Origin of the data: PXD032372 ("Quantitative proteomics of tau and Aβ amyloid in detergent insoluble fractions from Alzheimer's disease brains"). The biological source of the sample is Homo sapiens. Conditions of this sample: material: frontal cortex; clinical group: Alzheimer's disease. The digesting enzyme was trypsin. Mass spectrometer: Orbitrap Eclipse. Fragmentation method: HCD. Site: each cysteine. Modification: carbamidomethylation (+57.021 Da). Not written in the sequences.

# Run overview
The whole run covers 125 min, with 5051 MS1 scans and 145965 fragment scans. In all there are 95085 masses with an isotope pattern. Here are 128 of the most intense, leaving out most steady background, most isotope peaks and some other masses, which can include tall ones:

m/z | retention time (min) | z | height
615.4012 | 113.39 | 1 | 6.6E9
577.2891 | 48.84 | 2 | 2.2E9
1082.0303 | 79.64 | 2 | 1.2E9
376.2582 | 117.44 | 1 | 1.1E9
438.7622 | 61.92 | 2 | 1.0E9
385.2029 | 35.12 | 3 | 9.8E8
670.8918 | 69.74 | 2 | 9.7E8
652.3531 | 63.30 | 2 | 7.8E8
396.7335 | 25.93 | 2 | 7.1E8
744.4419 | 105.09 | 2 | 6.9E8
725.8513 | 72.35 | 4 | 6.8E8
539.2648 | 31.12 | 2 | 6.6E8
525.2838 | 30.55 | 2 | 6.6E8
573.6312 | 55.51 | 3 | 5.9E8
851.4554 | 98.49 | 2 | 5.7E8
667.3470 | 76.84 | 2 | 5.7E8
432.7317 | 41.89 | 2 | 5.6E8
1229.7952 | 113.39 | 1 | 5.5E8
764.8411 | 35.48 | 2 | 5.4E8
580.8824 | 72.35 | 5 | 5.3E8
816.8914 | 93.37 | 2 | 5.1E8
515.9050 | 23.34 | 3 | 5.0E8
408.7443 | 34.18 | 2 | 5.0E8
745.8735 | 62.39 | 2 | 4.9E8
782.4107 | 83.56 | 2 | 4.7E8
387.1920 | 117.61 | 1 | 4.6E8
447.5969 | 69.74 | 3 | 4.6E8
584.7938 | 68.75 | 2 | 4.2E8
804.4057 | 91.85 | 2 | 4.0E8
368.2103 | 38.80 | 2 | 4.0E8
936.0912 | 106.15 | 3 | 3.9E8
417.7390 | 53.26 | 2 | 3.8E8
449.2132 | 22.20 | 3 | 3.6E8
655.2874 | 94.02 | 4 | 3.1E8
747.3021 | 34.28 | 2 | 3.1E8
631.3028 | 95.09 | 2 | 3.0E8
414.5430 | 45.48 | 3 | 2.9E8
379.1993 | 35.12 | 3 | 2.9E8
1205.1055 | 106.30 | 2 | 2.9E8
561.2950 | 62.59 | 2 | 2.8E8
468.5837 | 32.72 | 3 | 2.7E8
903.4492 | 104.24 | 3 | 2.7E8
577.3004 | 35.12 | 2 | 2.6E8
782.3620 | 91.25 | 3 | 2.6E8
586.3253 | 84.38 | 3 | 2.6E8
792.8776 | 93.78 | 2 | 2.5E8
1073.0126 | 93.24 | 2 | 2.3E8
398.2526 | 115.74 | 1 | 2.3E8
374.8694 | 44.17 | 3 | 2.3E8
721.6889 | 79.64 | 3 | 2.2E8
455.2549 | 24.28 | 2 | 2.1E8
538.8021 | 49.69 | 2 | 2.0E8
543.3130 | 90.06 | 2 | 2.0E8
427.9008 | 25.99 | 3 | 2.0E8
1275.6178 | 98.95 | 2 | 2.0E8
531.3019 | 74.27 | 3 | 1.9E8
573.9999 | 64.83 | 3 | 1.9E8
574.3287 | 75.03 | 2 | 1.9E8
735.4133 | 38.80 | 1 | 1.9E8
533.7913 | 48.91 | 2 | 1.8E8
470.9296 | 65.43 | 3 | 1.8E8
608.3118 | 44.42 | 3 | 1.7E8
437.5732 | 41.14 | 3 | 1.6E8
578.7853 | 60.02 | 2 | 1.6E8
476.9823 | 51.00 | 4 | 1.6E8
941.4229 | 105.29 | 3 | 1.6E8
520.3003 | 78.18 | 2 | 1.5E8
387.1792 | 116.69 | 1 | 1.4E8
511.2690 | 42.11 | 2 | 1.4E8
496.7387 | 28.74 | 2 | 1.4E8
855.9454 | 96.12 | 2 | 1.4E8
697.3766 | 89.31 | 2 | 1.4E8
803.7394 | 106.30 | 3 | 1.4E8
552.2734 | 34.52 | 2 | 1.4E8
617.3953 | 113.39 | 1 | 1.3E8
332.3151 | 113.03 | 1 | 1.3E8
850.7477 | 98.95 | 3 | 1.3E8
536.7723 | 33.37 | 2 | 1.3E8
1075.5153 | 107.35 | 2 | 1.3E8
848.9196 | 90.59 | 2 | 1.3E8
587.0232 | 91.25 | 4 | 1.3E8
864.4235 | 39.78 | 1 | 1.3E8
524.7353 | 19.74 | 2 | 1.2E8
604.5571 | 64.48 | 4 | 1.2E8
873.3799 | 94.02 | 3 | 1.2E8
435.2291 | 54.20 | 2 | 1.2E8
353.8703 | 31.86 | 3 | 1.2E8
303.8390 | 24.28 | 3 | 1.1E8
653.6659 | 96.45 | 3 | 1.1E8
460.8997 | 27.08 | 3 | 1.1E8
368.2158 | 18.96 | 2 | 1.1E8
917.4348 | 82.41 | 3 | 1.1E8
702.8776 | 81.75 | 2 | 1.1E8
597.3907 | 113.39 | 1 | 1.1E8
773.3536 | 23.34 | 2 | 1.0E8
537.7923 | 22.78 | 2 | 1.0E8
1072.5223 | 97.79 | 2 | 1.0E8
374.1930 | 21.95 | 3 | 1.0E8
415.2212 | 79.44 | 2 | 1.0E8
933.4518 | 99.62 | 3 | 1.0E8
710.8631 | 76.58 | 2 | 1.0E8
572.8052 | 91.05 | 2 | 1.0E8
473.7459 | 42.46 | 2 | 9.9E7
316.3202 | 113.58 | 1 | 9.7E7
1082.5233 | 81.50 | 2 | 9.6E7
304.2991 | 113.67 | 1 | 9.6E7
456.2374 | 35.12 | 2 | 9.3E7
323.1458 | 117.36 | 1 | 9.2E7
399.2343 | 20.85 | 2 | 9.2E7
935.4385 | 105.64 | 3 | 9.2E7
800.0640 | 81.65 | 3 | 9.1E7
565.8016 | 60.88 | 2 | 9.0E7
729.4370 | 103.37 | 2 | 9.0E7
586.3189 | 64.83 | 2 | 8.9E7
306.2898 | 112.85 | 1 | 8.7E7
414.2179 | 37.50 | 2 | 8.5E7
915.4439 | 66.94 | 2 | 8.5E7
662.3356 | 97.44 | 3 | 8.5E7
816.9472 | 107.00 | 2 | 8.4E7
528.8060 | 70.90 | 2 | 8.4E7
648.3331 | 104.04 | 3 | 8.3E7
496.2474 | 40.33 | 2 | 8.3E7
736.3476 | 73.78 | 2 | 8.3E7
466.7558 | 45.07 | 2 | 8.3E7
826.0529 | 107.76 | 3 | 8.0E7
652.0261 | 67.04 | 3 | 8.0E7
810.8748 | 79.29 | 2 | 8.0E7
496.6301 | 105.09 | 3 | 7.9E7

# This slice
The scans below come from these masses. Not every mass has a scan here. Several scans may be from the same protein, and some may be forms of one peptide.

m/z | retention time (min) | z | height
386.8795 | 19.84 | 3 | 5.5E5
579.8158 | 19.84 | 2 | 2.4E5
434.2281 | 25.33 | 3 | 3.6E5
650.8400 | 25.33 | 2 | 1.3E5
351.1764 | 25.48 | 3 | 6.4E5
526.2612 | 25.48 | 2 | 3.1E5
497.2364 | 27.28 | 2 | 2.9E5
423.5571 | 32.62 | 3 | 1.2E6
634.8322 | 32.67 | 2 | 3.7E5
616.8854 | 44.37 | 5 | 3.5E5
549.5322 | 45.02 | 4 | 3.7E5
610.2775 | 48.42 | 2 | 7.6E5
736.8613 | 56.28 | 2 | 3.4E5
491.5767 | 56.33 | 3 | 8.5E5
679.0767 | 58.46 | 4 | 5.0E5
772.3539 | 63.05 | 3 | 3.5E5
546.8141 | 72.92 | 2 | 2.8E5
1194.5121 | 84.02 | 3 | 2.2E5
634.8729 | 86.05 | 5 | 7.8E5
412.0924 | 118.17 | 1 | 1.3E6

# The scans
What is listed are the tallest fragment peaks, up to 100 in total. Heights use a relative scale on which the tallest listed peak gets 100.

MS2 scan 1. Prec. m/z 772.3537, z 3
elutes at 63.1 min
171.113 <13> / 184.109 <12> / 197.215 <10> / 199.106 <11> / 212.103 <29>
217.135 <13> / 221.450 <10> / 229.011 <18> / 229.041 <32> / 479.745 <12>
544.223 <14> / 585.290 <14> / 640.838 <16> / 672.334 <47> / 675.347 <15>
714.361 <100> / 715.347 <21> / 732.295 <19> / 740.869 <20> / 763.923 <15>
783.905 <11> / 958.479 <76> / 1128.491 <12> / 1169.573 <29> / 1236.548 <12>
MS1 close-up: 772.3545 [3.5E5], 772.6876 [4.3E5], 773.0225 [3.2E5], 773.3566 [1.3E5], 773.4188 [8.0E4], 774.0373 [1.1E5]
Peak assignments:
714.361	y6
958.479	y8 +PF
479.745	y8²⁺
1169.573	y10 +PN
585.290	y10²⁺
199.106	b2 +TP
544.223	b5 +TDE
732.295	b7 +ST
1128.491	b11-H2O
171.113	a2
184.109	int PN-CO
212.103	int PN
Best match: TPTDESTPTSEPNPFPFHEGK (fairly high)
Source protein: Ankyrin-3 (ANK3, Q12955)

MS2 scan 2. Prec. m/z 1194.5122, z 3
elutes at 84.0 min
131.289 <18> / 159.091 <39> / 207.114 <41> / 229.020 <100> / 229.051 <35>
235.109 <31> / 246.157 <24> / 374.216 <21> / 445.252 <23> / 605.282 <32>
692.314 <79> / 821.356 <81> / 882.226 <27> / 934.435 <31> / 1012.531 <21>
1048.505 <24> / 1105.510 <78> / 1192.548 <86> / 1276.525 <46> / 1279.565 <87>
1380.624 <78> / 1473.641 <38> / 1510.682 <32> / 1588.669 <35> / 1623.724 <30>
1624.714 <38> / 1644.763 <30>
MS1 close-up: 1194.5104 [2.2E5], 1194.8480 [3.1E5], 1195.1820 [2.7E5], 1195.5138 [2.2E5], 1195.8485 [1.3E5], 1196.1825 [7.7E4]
Peak assignments:
246.157	y2 +AR
374.216	y3 +Q
445.252	y4 +A
605.282	y5 +C
692.314	y6 +S
821.356	y7 +E
934.435	y8 +L
1048.505	y9 +N
1105.510	y10 +G
1192.548	y11 +S
1279.565	y12 +S
1380.624	y13 +T
1623.724	y15 +NE
235.109	b2 +SF
1276.525	b11
207.114	a2
159.091	immonium W
1624.714	y15 M+1
Best match: SFADENNVFHDPVDGWQNETSSGNLESCAQAR (fairly high)
Source protein: Ankyrin-3 (ANK3, Q12955)

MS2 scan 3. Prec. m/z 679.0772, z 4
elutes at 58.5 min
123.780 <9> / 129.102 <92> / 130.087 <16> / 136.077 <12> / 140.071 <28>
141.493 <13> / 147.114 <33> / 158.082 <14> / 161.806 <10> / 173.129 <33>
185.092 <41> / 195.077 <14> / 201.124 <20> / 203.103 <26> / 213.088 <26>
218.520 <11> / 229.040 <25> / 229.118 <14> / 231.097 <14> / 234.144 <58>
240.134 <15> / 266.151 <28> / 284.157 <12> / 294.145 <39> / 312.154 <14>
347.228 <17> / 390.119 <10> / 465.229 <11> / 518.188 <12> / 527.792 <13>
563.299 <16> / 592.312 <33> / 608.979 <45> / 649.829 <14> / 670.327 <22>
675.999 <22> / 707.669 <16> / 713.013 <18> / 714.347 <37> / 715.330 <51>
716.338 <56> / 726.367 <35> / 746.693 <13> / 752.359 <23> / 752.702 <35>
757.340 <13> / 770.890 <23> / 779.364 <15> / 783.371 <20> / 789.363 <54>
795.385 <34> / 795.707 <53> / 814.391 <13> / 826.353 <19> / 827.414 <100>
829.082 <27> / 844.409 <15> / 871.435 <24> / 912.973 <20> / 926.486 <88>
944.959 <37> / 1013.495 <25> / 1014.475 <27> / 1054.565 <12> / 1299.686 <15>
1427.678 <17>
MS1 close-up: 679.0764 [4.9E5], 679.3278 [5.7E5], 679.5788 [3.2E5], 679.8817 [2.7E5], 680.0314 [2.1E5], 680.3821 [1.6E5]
Peak assignments:
147.114	y1 +K
234.144	y2 +S
347.228	y3 +I
563.299	y5 +SE
726.367	y6 +Y
827.414	y7 +T
926.486	y8 +V
1054.565	y9 +K
527.792	y9²⁺
592.312	y10²⁺ +E
649.829	y11²⁺ +D
1427.678	y12 +E
714.347	y12²⁺
770.890	y13²⁺ +I
814.391	y14²⁺ +S
871.435	y15²⁺ +N
944.959	y16²⁺ +F
1013.495	y17²⁺ +H
675.999	y17³⁺
752.359	y19³⁺ +TQ
795.385	y20³⁺ +E
231.097	b2 +ET
746.693	b19³⁺
129.102	y1-H2O
130.087	y1-NH3
213.088	b2-H2O
312.154	b3-H2O
757.340	b13-NH3²⁺
203.103	a2
173.129	int TV-CO
201.124	int TV
229.118	int VE
136.077	immonium Y
Best match: ETVETQHFNSIEDEKVTYSEISK (high)
Source protein: Ankyrin-3 (ANK3, Q12955)

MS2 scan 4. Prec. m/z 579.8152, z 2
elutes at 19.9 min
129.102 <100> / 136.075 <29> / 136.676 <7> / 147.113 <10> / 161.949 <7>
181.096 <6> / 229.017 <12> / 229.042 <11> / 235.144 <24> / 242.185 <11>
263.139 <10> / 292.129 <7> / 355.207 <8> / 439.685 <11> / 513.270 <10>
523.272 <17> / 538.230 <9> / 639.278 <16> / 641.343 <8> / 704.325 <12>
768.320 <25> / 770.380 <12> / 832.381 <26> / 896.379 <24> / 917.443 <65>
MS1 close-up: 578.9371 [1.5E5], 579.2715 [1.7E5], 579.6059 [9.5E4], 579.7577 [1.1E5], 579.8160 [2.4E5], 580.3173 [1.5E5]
Peak assignments:
147.113	y1 +K
355.207	y3 +HA
513.270	y5 +GT
641.343	y6 +Q
770.380	y7 +E
917.443	y8 +F
523.272	y9²⁺ +K
242.185	b2 +LK
129.102	y1-H2O
Best match: LKFEQGTHAK (high)
Source protein: Ankyrin-3 (ANK3, Q12955)

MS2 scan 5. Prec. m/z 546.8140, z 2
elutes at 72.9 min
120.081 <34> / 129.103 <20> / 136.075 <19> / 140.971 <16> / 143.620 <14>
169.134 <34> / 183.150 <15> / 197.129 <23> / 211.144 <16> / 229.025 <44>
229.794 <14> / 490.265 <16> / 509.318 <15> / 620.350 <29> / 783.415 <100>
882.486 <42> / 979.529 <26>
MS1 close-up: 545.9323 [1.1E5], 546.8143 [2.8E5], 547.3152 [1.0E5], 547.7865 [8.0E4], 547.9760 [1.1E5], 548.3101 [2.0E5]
Peak assignments:
620.350	y5
783.415	y6 +Y
882.486	y7 +V
979.529	y8 +P
490.265	y8²⁺
211.144	b2 +LP
183.150	a2
169.134	int PV-CO
197.129	int PV
120.081	immonium F
136.075	immonium Y
Best match: LPVYQVFAR (high)
Source protein: Ankyrin-3 (ANK3, Q12955)

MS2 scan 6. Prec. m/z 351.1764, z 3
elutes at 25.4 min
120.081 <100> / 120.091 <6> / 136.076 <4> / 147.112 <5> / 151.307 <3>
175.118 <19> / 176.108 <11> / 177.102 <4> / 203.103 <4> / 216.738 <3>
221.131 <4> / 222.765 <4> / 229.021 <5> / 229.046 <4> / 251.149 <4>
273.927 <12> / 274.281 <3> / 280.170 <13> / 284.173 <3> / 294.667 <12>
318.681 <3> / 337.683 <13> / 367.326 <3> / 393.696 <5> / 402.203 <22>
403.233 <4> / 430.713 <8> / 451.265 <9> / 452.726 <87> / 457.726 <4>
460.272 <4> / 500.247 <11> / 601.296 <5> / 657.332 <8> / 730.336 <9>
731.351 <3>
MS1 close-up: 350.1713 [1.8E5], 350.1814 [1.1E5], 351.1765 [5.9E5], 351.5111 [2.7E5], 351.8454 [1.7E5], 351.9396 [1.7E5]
Peak assignments:
175.118	y1 +R
403.233	y3 +LD
280.170	y4²⁺ +R
337.683	y5²⁺ +D
402.203	y6²⁺ +E
452.726	y7²⁺ +T
657.332	y5-NH3
393.696	y6-NH3²⁺
221.131	a2
500.247	int DRLD
120.081	immonium F
Best match: FTEDRLDR (high)
Source protein: Ankyrin-3 (ANK3, Q12955)

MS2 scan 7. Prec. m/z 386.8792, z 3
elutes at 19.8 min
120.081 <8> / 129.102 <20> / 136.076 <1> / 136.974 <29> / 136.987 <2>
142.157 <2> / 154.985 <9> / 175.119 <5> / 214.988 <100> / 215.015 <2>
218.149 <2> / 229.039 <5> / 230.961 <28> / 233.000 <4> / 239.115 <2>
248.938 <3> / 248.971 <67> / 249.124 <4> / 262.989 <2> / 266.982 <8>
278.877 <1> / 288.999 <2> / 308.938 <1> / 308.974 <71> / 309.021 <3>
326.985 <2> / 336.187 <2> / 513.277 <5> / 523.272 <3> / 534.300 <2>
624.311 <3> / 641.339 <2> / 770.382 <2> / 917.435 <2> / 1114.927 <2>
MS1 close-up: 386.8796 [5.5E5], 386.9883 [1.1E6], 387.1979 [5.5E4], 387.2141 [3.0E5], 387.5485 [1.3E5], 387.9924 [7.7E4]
Same neutral mass as scan 4, in a different charge state and at about the same time. The peaks in common include that scan's y5, y6, y7, y8 and y9²⁺.
Peak assignments:
218.149	y2 +AK
513.277	y5 +GTH
641.339	y6 +Q
770.382	y7 +E
917.435	y8 +F
523.272	y9²⁺ +K
129.102	y1-H2O
624.311	y6-NH3
120.081	immonium F
Best match: LKFEQGTHAK (fairly high)
Source protein: Ankyrin-3 (ANK3, Q12955)

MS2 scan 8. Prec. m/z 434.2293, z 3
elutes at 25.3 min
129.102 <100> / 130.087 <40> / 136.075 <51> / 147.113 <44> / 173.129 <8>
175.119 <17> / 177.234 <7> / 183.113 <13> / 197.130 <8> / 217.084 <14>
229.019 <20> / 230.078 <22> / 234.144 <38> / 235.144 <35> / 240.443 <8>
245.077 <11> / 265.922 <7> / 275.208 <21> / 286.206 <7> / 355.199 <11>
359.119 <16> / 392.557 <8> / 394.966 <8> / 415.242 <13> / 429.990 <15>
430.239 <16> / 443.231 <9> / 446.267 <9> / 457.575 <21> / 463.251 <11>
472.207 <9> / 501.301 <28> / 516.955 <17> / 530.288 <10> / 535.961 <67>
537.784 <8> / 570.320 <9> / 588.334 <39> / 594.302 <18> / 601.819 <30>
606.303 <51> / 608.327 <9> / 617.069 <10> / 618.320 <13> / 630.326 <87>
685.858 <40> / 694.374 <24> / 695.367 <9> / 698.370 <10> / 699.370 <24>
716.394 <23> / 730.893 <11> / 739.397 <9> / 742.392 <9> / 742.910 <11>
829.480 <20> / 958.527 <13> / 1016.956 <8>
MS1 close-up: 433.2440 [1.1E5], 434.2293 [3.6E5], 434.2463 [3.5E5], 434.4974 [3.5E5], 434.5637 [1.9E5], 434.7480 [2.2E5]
Peak assignments:
147.113	y1 +K
275.208	y2 +K
501.301	y4 +PE
588.334	y5 +S
716.394	y6 +Q
829.480	y7 +L
415.242	y7²⁺
958.527	y8 +E
594.302	y10²⁺ +ND
472.207	b4
129.102	y1-H2O
130.087	y1-NH3
570.320	y5-H2O
699.370	y6-NH3
355.199	int PEK
359.119	int NDE
Best match: LNDELQSPEKK (high)
Source protein: Ankyrin-3 (ANK3, Q12955)

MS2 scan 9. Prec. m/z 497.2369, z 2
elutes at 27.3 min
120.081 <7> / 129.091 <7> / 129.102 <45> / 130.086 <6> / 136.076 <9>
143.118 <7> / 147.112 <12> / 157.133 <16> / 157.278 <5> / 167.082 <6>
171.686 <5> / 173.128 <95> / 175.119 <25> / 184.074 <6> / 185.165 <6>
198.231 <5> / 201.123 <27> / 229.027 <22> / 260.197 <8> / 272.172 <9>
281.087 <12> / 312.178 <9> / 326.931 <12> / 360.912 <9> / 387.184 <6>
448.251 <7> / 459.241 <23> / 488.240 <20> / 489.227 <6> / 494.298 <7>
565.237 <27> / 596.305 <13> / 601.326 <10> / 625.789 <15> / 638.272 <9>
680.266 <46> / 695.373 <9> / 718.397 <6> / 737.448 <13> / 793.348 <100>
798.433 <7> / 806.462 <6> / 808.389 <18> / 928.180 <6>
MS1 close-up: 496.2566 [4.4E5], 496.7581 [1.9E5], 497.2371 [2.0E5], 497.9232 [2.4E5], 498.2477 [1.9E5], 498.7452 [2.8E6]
Peak assignments:
175.119	y1 +R
565.237	y4 +ECT
680.266	y5 +D
793.348	y6 +I
201.123	b2 +TV
173.128	a2
Best match: TVIDECTR (fairly high)
Source protein: Zinc finger and BTB domain-containing protein 20 (ZBTB20, Q9HC78)

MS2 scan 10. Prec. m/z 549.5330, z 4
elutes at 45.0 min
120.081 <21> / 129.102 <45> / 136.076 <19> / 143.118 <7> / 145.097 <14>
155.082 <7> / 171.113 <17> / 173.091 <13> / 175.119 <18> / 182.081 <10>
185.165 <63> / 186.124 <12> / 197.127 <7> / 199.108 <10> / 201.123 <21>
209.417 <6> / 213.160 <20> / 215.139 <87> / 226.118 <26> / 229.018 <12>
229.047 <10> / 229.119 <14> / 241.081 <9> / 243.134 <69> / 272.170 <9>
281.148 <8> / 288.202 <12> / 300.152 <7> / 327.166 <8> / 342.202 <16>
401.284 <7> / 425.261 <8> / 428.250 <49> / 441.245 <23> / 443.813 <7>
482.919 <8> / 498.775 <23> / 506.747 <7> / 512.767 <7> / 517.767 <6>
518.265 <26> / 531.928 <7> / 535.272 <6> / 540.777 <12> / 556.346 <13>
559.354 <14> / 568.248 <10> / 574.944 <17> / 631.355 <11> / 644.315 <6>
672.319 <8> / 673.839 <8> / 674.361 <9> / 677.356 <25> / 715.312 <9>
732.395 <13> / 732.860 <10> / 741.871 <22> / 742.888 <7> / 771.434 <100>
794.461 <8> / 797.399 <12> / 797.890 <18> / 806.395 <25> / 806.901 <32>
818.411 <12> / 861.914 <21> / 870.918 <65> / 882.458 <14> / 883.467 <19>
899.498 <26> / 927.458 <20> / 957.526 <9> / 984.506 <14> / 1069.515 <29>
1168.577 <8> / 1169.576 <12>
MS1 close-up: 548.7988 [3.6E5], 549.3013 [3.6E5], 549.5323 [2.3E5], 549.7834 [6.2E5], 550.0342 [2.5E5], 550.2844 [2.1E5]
Peak assignments:
428.250	y4
556.346	y5 +K
506.747	y9²⁺
1069.515	y10 +G
1168.577	y11 +V
677.356	y13²⁺ +GK
741.871	y14²⁺ +E
806.395	y15²⁺ +E
870.918	y16²⁺ +E
927.458	y17²⁺ +I
243.134	b2 +LE
342.202	b3 +V
129.102	y1-H2O
797.399	y15-H2O²⁺
797.890	y15-NH3²⁺
861.914	y16-H2O²⁺
215.139	a2
806.901	y15²⁺ M+1
Best match: LEVIEEEGKVGPDEDKPPSK (high)
Source protein: Ankyrin-3 (ANK3, Q12955)

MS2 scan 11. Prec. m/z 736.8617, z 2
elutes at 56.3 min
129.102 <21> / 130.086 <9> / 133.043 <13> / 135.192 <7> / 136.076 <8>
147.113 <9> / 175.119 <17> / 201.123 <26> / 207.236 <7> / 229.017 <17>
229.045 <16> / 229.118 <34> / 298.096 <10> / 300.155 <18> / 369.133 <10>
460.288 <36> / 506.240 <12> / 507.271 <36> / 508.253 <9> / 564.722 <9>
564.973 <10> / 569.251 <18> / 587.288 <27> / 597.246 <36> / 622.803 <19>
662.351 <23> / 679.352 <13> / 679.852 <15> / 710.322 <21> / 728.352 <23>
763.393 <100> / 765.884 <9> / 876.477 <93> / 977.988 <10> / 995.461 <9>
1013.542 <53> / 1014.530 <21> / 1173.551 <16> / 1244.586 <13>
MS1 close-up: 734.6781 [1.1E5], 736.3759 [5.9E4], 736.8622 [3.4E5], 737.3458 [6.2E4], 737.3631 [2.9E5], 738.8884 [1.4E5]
Peak assignments:
175.119	y1 +R
460.288	y4 +LAT
662.351	y6 +SD
763.393	y7 +T
876.477	y8 +I
1013.542	y9 +H
507.271	y9²⁺
1173.551	y10 +C
587.288	y10²⁺
1244.586	y11 +A
622.803	y11²⁺
679.352	y12²⁺ +L
229.118	b2 +DL
300.155	b3 +A
597.246	b5 +CH
710.322	b6 +I
201.123	a2
569.251	a5
728.352	precursor-NH3²⁺
298.096	int CH
369.133	int ACH
133.043	immonium C(cam)
679.852	y12²⁺ M+1
Best match: DLACHITSDLATR (high)
Source protein: Ankyrin-3 (ANK3, Q12955)

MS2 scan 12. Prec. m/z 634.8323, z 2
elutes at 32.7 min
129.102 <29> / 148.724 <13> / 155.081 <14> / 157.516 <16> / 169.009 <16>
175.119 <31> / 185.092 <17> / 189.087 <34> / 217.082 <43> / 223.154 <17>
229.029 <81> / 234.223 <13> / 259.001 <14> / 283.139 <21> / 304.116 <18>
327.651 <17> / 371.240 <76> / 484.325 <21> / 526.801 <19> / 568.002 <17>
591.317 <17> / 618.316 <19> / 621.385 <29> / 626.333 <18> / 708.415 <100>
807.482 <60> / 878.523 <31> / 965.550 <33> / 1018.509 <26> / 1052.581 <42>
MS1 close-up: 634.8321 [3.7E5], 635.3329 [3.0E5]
Peak assignments:
175.119	y1 +R
371.240	y3 +PV
484.325	y4 +I
621.385	y5 +H
708.415	y6 +S
807.482	y7 +V
878.523	y8 +A
965.550	y9 +S
1052.581	y10 +S
526.801	y10²⁺
591.317	y11²⁺ +E
217.082	b2 +SE
304.116	b3 +S
189.087	a2
Best match: SESSAVSHIPVR (high)
Source protein: Ankyrin-3 (ANK3, Q12955)

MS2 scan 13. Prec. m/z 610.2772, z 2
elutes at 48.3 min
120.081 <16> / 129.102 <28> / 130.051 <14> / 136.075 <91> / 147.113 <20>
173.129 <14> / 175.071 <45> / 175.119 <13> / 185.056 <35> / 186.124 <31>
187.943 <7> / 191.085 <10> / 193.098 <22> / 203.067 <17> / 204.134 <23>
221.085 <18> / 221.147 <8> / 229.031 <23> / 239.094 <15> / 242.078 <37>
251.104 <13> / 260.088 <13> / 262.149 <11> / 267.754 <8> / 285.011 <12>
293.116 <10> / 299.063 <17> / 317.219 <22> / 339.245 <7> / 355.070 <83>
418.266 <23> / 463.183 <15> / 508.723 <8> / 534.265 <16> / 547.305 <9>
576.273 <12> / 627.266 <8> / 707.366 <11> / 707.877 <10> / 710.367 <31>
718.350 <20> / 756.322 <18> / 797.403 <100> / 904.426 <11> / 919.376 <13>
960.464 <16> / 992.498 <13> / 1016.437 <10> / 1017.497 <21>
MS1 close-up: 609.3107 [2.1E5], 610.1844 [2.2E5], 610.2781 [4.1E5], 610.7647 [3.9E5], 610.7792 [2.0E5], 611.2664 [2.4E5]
Peak assignments:
147.113	y1 +K
204.134	y2 +G
317.219	y3 +I
418.266	y4 +T
547.305	y5 +E
710.367	y6 +Y
797.403	y7 +S
960.464	y8 +Y
1017.497	y9 +G
203.067	b2 +DS
260.088	b3 +G
129.102	y1-H2O
186.124	y2-H2O
185.056	b2-H2O
242.078	b3-H2O
175.071	a2
251.104	int YS
136.075	immonium Y
Best match: DSGYSYETIGK (high)
Source protein: Microtubule-associated protein 1B (MAP1B, P46821)

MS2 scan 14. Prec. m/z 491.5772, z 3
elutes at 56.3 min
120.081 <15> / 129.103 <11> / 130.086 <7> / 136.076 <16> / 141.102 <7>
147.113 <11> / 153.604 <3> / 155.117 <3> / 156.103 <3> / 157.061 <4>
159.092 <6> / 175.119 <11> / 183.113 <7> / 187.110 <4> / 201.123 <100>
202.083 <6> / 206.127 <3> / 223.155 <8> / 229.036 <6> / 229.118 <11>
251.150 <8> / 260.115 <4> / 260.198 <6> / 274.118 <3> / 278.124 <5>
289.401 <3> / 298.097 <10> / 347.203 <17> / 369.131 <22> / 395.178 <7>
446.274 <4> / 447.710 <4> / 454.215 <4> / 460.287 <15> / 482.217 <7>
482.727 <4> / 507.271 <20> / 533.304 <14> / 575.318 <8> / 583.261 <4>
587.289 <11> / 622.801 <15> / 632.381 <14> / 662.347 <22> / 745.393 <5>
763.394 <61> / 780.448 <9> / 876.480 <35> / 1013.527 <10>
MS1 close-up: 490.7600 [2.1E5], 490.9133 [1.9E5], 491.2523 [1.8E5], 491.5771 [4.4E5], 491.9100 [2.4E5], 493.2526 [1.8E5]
The same neutral mass as scan 11, at another charge and at about the same time. Recurring here: that scan's y4, y6, y7, y8, y9, y9²⁺, y10²⁺ and y11²⁺.
Peak assignments:
175.119	y1 +R
347.203	y3 +AT
460.287	y4 +L
575.318	y5 +D
662.347	y6 +S
763.394	y7 +T
876.480	y8 +I
1013.527	y9 +H
507.271	y9²⁺
587.289	y10²⁺ +C
622.801	y11²⁺ +A
229.118	b2 +DL
201.123	a2
223.155	int HI-CO
251.150	int HI
298.097	int CH
369.131	int ACH
482.217	int LACH
Best match: DLACHITSDLATR (high)
Source protein: Ankyrin-3 (ANK3, Q12955)

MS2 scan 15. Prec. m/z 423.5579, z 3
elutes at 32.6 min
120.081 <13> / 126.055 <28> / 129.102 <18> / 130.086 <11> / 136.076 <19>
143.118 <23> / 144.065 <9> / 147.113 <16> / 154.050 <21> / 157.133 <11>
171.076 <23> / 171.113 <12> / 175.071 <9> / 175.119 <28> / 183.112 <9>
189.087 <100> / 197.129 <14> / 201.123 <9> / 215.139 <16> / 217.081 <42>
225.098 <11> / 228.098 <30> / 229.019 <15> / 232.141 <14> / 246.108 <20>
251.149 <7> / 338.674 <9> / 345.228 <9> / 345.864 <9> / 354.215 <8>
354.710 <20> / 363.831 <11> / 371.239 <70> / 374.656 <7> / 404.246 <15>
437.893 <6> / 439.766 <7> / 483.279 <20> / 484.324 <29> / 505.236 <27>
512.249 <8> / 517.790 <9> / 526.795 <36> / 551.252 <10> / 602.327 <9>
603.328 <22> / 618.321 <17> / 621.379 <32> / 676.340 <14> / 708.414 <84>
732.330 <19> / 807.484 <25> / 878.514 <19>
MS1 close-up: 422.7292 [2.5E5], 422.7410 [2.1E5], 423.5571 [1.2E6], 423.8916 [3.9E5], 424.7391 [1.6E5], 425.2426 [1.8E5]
Same neutral mass as scan 12, in a different charge state and at about the same time. The peaks in common include scan 12's y1, y3, y4, y5, y6, y7, y8 and y10²⁺.
Peak assignments:
175.119	y1 +R
371.239	y3 +PV
484.324	y4 +I
621.379	y5 +H
708.414	y6 +S
354.710	y6²⁺
807.484	y7 +V
404.246	y7²⁺
878.514	y8 +A
439.766	y8²⁺
483.279	y9²⁺ +S
526.795	y10²⁺ +S
217.081	b2 +SE
354.215	y3-NH3
517.790	y10-H2O²⁺
189.087	a2
143.118	int AV-CO
171.113	int AV
175.071	int SS
197.129	int PV
225.098	int SH
228.098	int SSA-H2O
246.108	int SSA
251.149	int HI
Best match: SESSAVSHIPVR (high)
Source protein: Ankyrin-3 (ANK3, Q12955)

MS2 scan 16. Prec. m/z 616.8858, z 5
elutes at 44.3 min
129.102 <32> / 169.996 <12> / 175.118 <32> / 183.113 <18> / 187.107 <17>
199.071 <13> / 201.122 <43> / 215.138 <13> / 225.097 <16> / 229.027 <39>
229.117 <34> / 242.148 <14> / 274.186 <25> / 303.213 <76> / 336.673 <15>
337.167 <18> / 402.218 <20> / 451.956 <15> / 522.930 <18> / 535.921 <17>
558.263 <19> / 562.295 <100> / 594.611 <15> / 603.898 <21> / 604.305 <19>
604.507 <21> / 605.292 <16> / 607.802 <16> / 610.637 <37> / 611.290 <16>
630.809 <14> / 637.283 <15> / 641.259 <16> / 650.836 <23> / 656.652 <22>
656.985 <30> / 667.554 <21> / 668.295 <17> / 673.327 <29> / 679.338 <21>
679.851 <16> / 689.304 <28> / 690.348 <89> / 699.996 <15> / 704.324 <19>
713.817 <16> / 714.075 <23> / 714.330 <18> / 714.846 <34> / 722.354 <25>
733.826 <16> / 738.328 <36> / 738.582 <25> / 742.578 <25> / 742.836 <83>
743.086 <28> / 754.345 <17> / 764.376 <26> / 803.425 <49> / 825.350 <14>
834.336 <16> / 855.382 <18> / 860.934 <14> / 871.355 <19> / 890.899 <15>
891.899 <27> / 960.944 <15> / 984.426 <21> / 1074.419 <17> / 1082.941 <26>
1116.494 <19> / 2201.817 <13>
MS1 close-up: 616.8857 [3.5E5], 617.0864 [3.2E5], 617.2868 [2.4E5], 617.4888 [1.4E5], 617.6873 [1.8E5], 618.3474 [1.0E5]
Peak assignments:
175.118	y1 +R
303.213	y2 +K
562.295	y5 +GSD
690.348	y6 +Q
803.425	y7 +L
402.218	y7²⁺
650.836	y12²⁺
679.338	y13²⁺ +G
714.846	y14²⁺ +A
594.611	y17³⁺ +TDH
656.652	y19³⁺ +SV
229.117	b2 +LD
754.345	b7
855.382	b8 +T
984.426	b9 +E
890.899	b17²⁺
673.327	y6-NH3
336.673	y6-H2O²⁺
337.167	y6-NH3²⁺
201.122	a2
656.985	y19³⁺ M+1
Best match: LDVSHSDTEESVTDHAGPPSSELQGSDKR (high)
Source protein: Ankyrin-3 (ANK3, Q12955)

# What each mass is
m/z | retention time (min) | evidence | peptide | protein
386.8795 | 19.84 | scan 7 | LKFEQGTHAK | ANK3
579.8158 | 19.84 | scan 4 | LKFEQGTHAK | ANK3
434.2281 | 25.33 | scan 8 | LNDELQSPEKK | ANK3
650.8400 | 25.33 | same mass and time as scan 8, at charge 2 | LNDELQSPEKK | ANK3
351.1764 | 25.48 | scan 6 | FTEDRLDR | ANK3
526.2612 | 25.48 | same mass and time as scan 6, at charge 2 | FTEDRLDR | ANK3
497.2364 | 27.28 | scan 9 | TVIDECTR | ZBTB20
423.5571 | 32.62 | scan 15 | SESSAVSHIPVR | ANK3
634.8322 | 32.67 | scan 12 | SESSAVSHIPVR | ANK3
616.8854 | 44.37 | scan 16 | LDVSHSDTEESVTDHAGPPSSELQGSDKR | ANK3
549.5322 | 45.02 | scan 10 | LEVIEEEGKVGPDEDKPPSK | ANK3
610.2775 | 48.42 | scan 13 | DSGYSYETIGK | MAP1B
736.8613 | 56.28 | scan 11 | DLACHITSDLATR | ANK3
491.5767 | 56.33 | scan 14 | DLACHITSDLATR | ANK3
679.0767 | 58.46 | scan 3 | ETVETQHFNSIEDEKVTYSEISK | ANK3
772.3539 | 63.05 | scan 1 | TPTDESTPTSEPNPFPFHEGK | ANK3
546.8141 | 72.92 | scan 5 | LPVYQVFAR | ANK3
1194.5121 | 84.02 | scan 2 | SFADENNVFHDPVDGWQNETSSGNLESCAQAR | ANK3
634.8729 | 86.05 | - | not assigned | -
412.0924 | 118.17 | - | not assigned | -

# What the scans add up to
- Scans 1, 2, 3, 4, 5, 6, 7, 8, 10, 11, 12, 14, 15 and 16: 11 peptides of Ankyrin-3 (ANK3, Q12955). These scans cover residues 2473-2501, 2559-2566, 2602-2612, 2720-2729, 2756-2764, 2832-2844, 2952-2963, 3002-3024, 3464-3483, 3587-3607 and 4185-4216 of its 4377 residues.